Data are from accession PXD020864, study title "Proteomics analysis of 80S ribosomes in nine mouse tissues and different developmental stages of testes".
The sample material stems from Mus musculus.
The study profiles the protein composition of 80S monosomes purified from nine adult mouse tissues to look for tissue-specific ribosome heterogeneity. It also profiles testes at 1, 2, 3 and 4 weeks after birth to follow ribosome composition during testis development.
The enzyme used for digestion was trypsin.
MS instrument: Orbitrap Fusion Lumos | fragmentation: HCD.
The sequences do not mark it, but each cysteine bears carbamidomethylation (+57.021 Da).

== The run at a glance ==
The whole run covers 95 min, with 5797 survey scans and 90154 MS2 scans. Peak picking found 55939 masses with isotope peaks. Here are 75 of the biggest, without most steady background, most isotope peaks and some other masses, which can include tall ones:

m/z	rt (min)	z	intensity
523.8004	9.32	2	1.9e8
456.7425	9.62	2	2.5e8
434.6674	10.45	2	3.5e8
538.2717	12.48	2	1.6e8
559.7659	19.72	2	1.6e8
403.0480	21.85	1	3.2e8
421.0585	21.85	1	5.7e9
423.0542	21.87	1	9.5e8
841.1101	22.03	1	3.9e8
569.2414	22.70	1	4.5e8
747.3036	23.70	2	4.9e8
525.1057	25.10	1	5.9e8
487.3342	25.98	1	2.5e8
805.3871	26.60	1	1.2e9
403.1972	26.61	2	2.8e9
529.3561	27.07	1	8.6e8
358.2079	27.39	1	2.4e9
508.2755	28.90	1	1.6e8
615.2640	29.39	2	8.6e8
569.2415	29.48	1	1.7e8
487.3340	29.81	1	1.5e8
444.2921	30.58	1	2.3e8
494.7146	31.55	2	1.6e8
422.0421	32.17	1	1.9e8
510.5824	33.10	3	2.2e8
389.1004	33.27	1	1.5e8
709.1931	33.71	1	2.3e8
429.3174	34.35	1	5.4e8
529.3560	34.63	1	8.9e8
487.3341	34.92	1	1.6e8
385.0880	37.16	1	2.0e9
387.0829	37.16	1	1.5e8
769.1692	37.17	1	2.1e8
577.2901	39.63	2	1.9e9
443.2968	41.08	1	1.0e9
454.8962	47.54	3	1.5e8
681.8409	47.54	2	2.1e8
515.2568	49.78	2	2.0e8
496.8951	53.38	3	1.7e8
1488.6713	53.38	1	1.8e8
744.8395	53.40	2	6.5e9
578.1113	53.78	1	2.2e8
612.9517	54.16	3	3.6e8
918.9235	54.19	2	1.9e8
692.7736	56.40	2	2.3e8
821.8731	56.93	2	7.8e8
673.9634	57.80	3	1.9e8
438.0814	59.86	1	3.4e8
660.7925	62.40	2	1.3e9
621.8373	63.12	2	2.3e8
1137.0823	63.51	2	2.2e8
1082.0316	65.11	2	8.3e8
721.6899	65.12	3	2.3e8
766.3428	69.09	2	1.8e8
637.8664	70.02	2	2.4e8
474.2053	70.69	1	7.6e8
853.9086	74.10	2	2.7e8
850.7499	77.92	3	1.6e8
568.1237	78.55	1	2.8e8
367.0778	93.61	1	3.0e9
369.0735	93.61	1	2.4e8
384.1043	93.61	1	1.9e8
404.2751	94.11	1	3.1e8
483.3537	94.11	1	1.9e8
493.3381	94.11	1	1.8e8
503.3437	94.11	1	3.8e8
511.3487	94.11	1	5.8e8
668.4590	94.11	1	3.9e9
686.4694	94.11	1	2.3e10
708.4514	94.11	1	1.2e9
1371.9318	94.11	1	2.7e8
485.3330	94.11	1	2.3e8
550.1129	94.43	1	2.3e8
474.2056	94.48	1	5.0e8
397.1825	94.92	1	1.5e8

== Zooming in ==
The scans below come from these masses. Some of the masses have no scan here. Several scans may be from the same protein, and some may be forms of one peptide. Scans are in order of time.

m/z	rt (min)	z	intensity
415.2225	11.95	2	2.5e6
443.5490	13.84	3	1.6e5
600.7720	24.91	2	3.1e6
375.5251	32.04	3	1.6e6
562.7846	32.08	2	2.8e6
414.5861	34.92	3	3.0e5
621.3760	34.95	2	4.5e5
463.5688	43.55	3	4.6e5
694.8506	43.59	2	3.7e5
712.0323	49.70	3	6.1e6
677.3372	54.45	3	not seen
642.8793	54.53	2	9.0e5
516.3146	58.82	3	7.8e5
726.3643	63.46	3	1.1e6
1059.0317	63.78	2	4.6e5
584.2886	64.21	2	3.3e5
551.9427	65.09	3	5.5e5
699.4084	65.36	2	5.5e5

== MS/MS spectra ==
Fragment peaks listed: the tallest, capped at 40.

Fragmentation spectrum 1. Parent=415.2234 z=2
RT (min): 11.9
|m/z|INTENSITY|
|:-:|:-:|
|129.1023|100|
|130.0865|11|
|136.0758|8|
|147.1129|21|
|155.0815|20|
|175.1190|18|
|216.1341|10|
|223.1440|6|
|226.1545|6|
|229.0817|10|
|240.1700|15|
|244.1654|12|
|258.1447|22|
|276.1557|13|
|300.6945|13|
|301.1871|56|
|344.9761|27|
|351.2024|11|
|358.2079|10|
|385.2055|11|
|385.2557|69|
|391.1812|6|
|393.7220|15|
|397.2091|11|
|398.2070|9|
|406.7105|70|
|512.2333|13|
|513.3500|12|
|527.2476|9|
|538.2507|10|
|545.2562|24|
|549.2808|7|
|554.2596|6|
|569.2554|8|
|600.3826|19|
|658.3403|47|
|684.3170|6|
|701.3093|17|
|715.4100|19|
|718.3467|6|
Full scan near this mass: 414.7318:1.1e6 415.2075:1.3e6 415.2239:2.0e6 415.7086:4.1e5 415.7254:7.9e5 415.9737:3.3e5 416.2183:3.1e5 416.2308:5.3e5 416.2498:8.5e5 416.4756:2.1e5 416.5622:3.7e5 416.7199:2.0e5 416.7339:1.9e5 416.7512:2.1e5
Interpreted peaks: y1 = 147.1129; y2 = 244.1654; y3 = 301.1871; y5 = 545.2562; y6 = 658.3403; y1-H2O = 129.1023; y1-NH3 = 130.0865; y2-H2O = 226.1545; y4-H2O = 398.2070; y5-H2O = 527.2476; b3-NH3 = 397.2091; b4-NH3 = 512.2333; b5-NH3 = 569.2554; precursor-NH3^2 = 406.7105
What it could be: {"(carb)-KLEDGPK": 0.90}
From: Elongation factor 1-alpha 1 (Eef1a1, P10126)

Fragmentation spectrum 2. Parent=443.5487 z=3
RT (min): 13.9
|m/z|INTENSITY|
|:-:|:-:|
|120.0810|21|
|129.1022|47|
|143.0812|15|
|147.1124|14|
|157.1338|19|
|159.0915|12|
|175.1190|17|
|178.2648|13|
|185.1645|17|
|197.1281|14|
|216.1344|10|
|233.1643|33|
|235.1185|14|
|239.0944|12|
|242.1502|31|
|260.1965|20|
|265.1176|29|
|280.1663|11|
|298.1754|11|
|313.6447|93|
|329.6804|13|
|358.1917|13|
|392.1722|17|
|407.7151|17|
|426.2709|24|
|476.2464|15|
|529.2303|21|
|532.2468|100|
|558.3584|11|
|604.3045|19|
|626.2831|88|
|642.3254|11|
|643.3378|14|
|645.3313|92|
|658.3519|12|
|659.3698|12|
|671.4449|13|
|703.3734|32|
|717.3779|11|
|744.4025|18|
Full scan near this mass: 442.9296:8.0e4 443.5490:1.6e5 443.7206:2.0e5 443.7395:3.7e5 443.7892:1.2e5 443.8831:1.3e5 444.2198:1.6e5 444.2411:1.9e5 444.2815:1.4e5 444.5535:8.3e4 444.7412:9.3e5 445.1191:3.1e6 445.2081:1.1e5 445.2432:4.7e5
Interpreted peaks: y1 = 147.1124; y5 = 658.3519; y5^2 = 329.6804; y6^2 = 358.1917; y1-H2O = 129.1022; W immonium = 159.0915
What it could be: {"QNGQWGPEERK": 0.90}
From: Galectin-9 (Lgals9, O08573)

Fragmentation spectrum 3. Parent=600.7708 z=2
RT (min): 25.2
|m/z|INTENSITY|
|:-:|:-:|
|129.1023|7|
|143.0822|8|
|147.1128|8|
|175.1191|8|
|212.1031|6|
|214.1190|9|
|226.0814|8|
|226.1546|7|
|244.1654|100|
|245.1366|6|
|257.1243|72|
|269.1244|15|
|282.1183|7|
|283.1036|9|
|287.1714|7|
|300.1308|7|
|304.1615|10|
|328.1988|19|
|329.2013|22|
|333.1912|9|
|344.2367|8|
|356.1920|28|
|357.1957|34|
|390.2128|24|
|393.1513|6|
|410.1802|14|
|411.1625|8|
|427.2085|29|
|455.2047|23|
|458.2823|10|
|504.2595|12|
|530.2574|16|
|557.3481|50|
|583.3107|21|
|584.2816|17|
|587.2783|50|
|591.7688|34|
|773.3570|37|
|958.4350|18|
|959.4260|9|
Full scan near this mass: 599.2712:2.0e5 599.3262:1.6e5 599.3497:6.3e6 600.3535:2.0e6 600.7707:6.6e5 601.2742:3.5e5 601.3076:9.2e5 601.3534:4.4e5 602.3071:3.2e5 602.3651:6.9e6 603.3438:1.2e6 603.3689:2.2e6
Interpreted peaks: y1 = 175.1191; y2 = 304.1615; y4 = 530.2574; y5 = 587.2783; y6 = 773.3570; y8 = 958.4350; b3 = 300.1308; b2-NH3 = 226.0814; b3-H2O = 282.1183; b3-NH3 = 283.1036; b4-H2O = 410.1802; b4-NH3 = 411.1625; precursor-H2O^2 = 591.7688
What it could be: {"QNGQWGPEER": 0.99}
From: Galectin-9 (Lgals9, O08573)

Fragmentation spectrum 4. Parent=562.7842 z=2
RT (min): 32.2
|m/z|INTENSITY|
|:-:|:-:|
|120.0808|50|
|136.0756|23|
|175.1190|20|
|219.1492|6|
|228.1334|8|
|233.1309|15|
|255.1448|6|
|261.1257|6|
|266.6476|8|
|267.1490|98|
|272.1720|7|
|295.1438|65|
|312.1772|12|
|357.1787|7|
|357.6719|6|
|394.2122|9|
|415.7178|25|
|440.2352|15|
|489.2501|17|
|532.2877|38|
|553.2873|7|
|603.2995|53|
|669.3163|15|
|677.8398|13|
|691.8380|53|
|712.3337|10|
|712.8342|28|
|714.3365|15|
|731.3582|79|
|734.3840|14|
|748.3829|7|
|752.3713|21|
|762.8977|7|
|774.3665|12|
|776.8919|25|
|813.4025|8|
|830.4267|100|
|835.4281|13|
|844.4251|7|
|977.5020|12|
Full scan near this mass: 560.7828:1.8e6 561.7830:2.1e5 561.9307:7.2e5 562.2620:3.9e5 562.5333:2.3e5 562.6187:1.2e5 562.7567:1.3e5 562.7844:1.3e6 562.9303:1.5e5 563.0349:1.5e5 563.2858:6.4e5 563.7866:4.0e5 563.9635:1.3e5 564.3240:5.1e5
Interpreted peaks: y1 = 175.1190; y2 = 312.1772; y3 = 440.2352; y4 = 603.2995; y5 = 731.3582; y6 = 830.4267; y6^2 = 415.7178; y7 = 977.5020; y7^2 = 489.2501; b2 = 295.1438; b3 = 394.2122; y5-NH3 = 714.3365; y5-NH3^2 = 357.6719; a2 = 267.1490; int(VQ) = 228.1334; F immonium = 120.0808; Y immonium = 136.0756
What it could be: {"FFVQYQHR": 0.99}
From: Galectin-9 (Lgals9, O08573)

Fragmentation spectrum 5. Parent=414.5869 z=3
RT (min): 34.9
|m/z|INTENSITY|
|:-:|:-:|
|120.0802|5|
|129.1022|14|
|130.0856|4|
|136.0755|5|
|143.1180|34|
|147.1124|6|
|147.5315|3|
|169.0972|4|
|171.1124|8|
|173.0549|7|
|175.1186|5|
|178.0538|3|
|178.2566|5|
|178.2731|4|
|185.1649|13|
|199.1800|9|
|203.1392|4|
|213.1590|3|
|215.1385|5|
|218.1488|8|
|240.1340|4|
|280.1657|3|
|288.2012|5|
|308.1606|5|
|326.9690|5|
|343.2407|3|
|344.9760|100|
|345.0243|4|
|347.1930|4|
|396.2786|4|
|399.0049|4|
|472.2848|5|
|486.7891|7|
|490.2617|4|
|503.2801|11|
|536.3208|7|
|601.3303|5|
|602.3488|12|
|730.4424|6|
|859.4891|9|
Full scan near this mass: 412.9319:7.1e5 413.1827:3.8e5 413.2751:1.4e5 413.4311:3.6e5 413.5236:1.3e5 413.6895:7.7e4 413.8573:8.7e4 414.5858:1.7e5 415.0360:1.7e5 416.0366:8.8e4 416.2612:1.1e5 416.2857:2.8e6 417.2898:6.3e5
Interpreted peaks: y1 = 147.1124; y2 = 218.1488; y3 = 347.1930; y5 = 503.2801; y6 = 602.3488; y7 = 730.4424; y8 = 859.4891; y9^2 = 486.7891; y10^2 = 536.3208; b2 = 171.1124; y1-H2O = 129.1022; y1-NH3 = 130.0856; a2 = 143.1180
What it could be: {"GIVLEKVGVEAK": 0.99}
From: Small ribosomal subunit protein uS12 (Rps23, P62267)

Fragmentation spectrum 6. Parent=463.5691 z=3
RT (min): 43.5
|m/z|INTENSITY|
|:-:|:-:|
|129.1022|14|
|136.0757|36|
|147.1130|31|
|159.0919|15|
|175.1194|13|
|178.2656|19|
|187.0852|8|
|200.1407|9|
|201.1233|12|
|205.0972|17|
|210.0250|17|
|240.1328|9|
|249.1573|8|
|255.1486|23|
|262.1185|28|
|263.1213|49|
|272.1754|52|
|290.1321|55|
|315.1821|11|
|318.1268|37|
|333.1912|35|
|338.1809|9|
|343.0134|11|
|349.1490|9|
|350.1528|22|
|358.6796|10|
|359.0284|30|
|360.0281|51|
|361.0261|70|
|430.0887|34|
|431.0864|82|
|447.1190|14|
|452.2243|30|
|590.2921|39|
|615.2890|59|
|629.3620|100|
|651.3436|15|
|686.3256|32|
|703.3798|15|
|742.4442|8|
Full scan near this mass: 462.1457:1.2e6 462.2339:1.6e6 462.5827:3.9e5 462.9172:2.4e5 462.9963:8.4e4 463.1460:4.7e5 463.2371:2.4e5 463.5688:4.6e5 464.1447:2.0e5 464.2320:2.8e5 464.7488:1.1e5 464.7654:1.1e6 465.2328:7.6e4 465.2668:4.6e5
Interpreted peaks: y1 = 175.1194; y2 = 338.1809; y3 = 452.2243; y4 = 615.2890; y5 = 686.3256; b5 = 590.2921; b6 = 703.3798; b2-NH3 = 240.1328; int(AYN) = 349.1490; Y immonium = 136.0757
What it could be: {"KQFADIAYNYR": 0.99}
From: Phenylalanine-4-hydroxylase (Pah, P16331)

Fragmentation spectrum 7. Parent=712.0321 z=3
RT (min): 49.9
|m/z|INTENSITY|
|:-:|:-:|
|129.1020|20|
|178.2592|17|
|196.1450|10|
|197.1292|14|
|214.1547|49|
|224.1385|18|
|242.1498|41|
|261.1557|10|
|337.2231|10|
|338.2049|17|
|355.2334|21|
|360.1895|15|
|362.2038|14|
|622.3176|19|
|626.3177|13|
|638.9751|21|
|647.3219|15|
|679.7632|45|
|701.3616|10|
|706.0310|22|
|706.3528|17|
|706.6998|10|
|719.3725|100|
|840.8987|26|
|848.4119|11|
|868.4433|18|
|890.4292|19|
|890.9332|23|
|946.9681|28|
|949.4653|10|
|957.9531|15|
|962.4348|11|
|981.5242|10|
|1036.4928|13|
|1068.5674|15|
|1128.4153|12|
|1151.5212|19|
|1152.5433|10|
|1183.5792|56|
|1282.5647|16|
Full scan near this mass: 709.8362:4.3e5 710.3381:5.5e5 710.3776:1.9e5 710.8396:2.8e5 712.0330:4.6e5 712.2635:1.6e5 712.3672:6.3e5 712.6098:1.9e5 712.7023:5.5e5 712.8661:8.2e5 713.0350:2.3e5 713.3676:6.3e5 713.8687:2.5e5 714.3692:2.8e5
Interpreted peaks: y3 = 362.2038; y5 = 622.3176; y6 = 719.3725; y6^2 = 360.1895; y7 = 848.4119; y8 = 949.4653; y9 = 1036.4928; y10 = 1151.5212; y11 = 1282.5647; y15^2 = 840.8987; y16^2 = 890.4292; y17^2 = 946.9681; b2 = 242.1498; b3 = 355.2334; y1-H2O = 129.1020; y6-H2O = 701.3616; b2-H2O = 224.1385; b3-H2O = 337.2231; b3-NH3 = 338.2049; a2 = 214.1547; precursor-H2O^3 = 706.0310; precursor-NH3^3 = 706.3528; y16^2 13C = 890.9332
What it could be: {"QLIVGVNKMDSTEPPYSQK": 0.99}
From: Elongation factor 1-alpha 1 (Eef1a1, P10126)
Likely co-fragmented peptide: IQDSLEITNTYK/2 at m/z 712.87, with y5 = 626.3177; y7 = 868.4433; y8 = 981.5242; y10 = 1183.5792

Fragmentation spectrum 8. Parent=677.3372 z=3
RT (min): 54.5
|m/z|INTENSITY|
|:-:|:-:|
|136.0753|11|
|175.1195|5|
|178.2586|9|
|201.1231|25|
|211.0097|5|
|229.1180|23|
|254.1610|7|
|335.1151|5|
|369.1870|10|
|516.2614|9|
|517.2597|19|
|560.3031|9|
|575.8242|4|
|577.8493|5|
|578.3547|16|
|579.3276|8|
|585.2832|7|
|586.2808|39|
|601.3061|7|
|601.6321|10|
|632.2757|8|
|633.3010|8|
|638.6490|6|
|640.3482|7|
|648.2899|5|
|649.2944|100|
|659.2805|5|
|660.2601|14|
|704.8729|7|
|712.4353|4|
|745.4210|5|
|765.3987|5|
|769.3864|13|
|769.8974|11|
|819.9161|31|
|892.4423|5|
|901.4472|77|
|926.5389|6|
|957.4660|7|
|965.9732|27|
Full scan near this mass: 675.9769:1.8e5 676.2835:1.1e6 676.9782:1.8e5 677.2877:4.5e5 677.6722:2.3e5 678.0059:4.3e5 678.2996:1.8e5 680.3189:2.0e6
Interpreted peaks: y1 = 175.1195; y5 = 579.3276; y6 = 765.3987; y9^2 = 575.8242; y10^2 = 640.3482; y11^2 = 704.8729; y12^2 = 769.3864; y13^2 = 819.9161; y14^2 = 901.4472; y15^2 = 965.9732; b2 = 229.1180; b10^2 = 633.3010; y14-H2O^2 = 892.4423; y15-NH3^2 = 957.4660; a2 = 201.1231; Y immonium = 136.0753
What it could be: {"VEYTEEERKTWGTVFR": 0.99}
From: Phenylalanine-4-hydroxylase (Pah, P16331)

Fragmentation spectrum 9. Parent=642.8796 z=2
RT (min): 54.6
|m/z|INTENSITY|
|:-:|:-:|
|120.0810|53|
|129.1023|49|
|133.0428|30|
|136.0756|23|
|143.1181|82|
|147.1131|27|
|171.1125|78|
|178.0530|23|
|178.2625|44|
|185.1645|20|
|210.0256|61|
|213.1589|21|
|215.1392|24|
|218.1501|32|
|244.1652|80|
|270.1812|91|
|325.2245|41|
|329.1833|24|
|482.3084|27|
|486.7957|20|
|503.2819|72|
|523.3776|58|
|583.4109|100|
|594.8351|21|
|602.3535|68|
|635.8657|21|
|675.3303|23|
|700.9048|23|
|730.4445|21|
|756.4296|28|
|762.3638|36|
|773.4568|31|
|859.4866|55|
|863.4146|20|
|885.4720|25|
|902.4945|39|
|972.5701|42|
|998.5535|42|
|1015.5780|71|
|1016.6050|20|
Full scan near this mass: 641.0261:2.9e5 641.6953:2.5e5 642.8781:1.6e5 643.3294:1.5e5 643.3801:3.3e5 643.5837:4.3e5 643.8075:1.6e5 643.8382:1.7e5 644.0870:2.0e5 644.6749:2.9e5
Against scan 5, the neutral mass is about 43.01 Da heavier. The peaks in common include that scan's b2, y1, y2, y5 and y6. Shifted by that mass: scan 5's y7 to 773.4568, y8 to 902.4945.
Interpreted peaks: y1 = 147.1131; y2 = 218.1501; y5 = 503.2819; y6 = 602.3535; y7 = 773.4568; y8 = 902.4945; y9 = 1015.5780; b2 = 171.1125; b3 = 270.1812; y1-H2O = 129.1023; y3-H2O = 329.1833; y7-NH3 = 756.4296; y8-NH3 = 885.4720; y9-NH3 = 998.5535; a2 = 143.1181; int(IV-CO) = 185.1645; int(IV) = 213.1589
What it could be: {"GIVLEK(carb)VGVEAK": 0.90}
From: Small ribosomal subunit protein uS12 (Rps23, P62267)

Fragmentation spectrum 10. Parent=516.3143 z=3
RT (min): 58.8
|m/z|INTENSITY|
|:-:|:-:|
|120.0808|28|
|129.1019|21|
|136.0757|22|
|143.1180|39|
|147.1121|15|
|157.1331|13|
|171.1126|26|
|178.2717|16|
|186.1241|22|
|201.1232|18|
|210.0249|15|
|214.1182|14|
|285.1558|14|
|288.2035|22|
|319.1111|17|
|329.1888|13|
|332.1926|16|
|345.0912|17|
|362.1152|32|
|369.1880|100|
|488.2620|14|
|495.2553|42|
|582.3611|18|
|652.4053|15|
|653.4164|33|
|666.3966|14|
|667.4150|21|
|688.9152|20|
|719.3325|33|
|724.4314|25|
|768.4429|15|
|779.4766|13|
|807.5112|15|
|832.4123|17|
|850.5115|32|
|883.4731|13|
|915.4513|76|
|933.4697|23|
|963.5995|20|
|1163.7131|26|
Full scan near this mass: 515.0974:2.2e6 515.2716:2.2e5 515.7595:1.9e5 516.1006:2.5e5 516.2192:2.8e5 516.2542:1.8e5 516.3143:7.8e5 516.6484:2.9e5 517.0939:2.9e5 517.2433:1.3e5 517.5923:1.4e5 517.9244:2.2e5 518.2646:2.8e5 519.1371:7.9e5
Interpreted peaks: y1 = 147.1121; y5 = 666.3966; y6 = 779.4766; y7 = 850.5115; y8 = 963.5995; y10 = 1163.7131; y10^2 = 582.3611; y12^2 = 688.9152; y13^2 = 724.4314; b2 = 171.1126; b3 = 285.1558; y1-H2O = 129.1019; a2 = 143.1180; Y immonium = 136.0757
What it could be: {"VANVSLLALYKGK(carb)K": 0.45, "VANVSLLALYK(carb)GKK": 0.40}
From: Small ribosomal subunit protein uS12 (Rps23, P62267)

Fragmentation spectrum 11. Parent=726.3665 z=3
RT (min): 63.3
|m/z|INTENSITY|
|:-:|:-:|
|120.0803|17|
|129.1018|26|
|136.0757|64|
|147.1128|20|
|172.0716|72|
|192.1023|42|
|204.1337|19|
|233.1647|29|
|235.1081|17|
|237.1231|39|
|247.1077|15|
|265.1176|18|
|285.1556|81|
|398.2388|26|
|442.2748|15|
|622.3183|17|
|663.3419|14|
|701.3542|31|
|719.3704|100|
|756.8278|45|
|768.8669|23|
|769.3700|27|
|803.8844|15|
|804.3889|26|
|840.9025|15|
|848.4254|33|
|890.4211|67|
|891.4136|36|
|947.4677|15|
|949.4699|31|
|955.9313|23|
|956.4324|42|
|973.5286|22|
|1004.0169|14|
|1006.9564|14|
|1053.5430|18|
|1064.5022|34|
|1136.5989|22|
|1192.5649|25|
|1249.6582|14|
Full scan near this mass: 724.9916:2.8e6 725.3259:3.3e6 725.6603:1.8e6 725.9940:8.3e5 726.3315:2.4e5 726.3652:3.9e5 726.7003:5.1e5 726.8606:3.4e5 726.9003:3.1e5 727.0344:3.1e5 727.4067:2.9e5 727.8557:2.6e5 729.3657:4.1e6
Compared with scan 7, the neutral mass is about 43.00 Da heavier. Shared peaks include scan 7's y5, y6, y7, y8, y15^2 and y16^2. Shifted by that mass: scan 7's b2 to 285.1556, b3 to 398.2388.
Interpreted peaks: y1 = 147.1128; y5 = 622.3183; y6 = 719.3704; y7 = 848.4254; y8 = 949.4699; y15^2 = 840.9025; y16^2 = 890.4211; b1 = 172.0716; b2 = 285.1556; b3 = 398.2388; y1-H2O = 129.1018; y6-H2O = 701.3542; y14-NH3^2 = 803.8844; Y immonium = 136.0757; y14-NH3^2 13C = 804.3889
What it could be: {"(carb)-QLIVGVNKMDSTEPPYSQK": 0.90}
From: Elongation factor 1-alpha 1 (Eef1a1, P10126)

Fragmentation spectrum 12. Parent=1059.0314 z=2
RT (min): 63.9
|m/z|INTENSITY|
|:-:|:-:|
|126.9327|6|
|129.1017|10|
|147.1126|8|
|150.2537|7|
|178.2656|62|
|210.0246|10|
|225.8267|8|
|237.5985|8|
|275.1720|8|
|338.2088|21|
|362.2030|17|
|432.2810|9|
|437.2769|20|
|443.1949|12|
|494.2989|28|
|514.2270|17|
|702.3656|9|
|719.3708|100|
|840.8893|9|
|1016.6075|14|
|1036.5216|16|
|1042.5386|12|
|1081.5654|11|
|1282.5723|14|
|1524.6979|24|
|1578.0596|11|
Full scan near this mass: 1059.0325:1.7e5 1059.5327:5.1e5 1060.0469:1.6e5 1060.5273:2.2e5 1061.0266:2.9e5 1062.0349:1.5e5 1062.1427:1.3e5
Against scan 7, this peptide measures about 17.03 Da lighter. Recurring here: that scan's y3, y6, y11 and y15^2. Moved by the same mass: that scan's b3 to 338.2088.
Interpreted peaks: y1 = 147.1126; y2 = 275.1720; y3 = 362.2030; y6 = 719.3708; y11 = 1282.5723; y13 = 1524.6979; y15^2 = 840.8893; b3 = 338.2088; b4 = 437.2769; b5 = 494.2989; b10 = 1081.5654; y1-H2O = 129.1017
What it could be: {"(pyro)-QLIVGVNKMDSTEPPYSQK": 0.99}
From: Elongation factor 1-alpha 1 (Eef1a1, P10126)

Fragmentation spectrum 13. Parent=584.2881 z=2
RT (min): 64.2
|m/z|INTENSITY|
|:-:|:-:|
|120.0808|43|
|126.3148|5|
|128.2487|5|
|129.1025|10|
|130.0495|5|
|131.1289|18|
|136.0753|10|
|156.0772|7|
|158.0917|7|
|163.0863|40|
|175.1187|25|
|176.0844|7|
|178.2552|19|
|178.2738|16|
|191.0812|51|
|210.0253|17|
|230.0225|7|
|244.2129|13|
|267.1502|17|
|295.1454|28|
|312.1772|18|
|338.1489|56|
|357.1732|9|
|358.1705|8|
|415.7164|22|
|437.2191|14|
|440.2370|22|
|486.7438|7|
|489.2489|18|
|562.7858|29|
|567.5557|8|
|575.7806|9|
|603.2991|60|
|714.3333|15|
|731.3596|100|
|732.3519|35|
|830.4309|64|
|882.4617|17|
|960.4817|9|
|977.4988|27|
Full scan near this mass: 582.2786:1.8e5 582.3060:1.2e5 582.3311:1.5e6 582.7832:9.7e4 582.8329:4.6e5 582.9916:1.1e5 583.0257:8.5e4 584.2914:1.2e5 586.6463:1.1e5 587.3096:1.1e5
Against scan 4, this peptide measures about 43.01 Da heavier. The peaks in common include scan 4's y2, y3, y4, y5, y6, y6^2, y7 and y7^2. Shifted by that mass: that scan's b2 to 338.1489, b3 to 437.2191.
Interpreted peaks: y1 = 175.1187; y2 = 312.1772; y3 = 440.2370; y4 = 603.2991; y5 = 731.3596; y6 = 830.4309; y6^2 = 415.7164; y7 = 977.4988; y7^2 = 489.2489; b1 = 191.0812; b2 = 338.1489; b3 = 437.2191; y1-NH3 = 158.0917; y5-NH3 = 714.3333; a1 = 163.0863; precursor-NH3^2 = 575.7806; F immonium = 120.0808; Y immonium = 136.0753
What it could be: {"(carb)-FFVQYQHR": 0.90}
From: Galectin-9 (Lgals9, O08573)

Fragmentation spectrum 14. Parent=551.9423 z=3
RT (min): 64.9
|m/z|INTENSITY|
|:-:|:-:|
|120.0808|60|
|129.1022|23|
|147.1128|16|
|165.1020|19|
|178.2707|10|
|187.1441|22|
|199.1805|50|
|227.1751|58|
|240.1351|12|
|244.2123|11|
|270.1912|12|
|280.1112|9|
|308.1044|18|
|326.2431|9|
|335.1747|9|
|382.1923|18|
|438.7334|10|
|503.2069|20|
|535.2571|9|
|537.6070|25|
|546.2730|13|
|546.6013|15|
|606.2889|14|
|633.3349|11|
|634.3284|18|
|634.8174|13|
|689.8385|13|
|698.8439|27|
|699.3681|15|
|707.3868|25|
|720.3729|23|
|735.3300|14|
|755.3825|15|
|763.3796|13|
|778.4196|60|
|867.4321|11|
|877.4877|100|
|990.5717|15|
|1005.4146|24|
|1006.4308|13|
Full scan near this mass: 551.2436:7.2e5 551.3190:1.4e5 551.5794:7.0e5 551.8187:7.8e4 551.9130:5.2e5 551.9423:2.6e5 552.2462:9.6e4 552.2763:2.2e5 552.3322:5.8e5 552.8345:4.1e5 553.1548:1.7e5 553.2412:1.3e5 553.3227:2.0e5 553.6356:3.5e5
Interpreted peaks: y1 = 147.1128; y3 = 335.1747; y5 = 535.2571; y6 = 606.2889; y7 = 735.3300; y11^2 = 634.3284; y12^2 = 698.8439; y13^2 = 755.3825; y1-H2O = 129.1022; y12-H2O^2 = 689.8385; b2-H2O = 240.1351; precursor-NH3^3 = 546.2730; F immonium = 120.0808
What it could be: {"(carb)-TIEKFEKEAAEMGK": 0.85, "anything else": 0.15}
From: Elongation factor 1-alpha 1 (Eef1a1, P10126) (or a close relative)

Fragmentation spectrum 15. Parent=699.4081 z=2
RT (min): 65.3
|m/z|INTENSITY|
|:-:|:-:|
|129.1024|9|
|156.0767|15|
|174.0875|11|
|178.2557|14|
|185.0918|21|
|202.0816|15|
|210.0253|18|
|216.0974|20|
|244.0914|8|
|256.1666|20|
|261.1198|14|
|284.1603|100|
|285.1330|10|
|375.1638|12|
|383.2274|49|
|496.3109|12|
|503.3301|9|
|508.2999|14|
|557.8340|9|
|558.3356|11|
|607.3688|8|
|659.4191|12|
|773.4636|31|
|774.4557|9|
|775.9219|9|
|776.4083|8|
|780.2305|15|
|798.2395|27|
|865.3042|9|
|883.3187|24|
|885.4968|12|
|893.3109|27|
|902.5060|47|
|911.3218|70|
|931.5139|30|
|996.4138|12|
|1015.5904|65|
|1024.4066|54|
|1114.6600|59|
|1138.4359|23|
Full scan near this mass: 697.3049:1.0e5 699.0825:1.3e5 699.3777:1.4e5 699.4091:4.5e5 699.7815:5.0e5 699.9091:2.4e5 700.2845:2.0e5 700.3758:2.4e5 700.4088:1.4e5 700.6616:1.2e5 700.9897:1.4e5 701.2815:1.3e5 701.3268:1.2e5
Interpreted peaks: y4 = 503.3301; y6 = 659.4191; y7 = 773.4636; y8 = 902.5060; y9 = 1015.5904; y9^2 = 508.2999; y10 = 1114.6600; y10^2 = 557.8340; y11^2 = 607.3688; b2 = 185.0918; b3 = 284.1603; b4 = 383.2274; b5 = 496.3109; y1-H2O = 129.1024; a3 = 256.1666; int(EN-CO) = 216.0974; int(EN) = 244.0914; y10^2 13C = 558.3356
What it could be: {"(ac)-AAVVLENGVLSRK": 0.99}
From: Phenylalanine-4-hydroxylase (Pah, P16331)

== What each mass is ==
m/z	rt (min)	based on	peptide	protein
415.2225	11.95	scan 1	(carb)-KLEDGPK	Eef1a1
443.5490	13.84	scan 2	QNGQWGPEERK	Lgals9
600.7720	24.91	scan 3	QNGQWGPEER	Lgals9
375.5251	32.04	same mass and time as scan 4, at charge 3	FFVQYQHR	Lgals9
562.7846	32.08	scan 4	FFVQYQHR	Lgals9
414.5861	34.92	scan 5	GIVLEKVGVEAK	Rps23
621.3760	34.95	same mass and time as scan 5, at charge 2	GIVLEKVGVEAK	Rps23
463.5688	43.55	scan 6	KQFADIAYNYR	Pah
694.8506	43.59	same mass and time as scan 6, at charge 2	KQFADIAYNYR	Pah
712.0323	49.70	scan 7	QLIVGVNKMDSTEPPYSQK	Eef1a1
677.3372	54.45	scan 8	VEYTEEERKTWGTVFR	Pah
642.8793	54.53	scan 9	GIVLEK(carb)VGVEAK	Rps23
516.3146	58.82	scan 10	VANVSLLALYKGK(carb)K (site uncertain)	Rps23
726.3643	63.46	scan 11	(carb)-QLIVGVNKMDSTEPPYSQK	Eef1a1
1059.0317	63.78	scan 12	(pyro)-QLIVGVNKMDSTEPPYSQK	Eef1a1
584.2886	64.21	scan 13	(carb)-FFVQYQHR	Lgals9
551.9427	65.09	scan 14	(carb)-TIEKFEKEAAEMGK	Eef1a1 (or a close relative)
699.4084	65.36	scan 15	(ac)-AAVVLENGVLSRK	Pah

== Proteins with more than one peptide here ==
- Scans 1, 7, 11, 12 and 14: 3 peptides of Elongation factor 1-alpha 1 (Eef1a1, P10126). These scans cover residues 38-51, 147-165 and 386-392 of its 462 residues. 1 of the peptides could also come from a close relative.
- Scans 2, 3, 4 and 13: 3 peptides of Galectin-9 (Lgals9, O08573). These scans cover residues 77-87 and 117-124 of its 353 residues.
- Scans 5, 9 and 10: 2 peptides of Small ribosomal subunit protein uS12 (Rps23, P62267). These scans cover residues 49-60 and 125-138 of its 143 residues.
- Scans 6, 8 and 15: 3 peptides of Phenylalanine-4-hydroxylase (Pah, P16331). These scans cover residues 2-14, 159-169 and 177-192 of its 453 residues.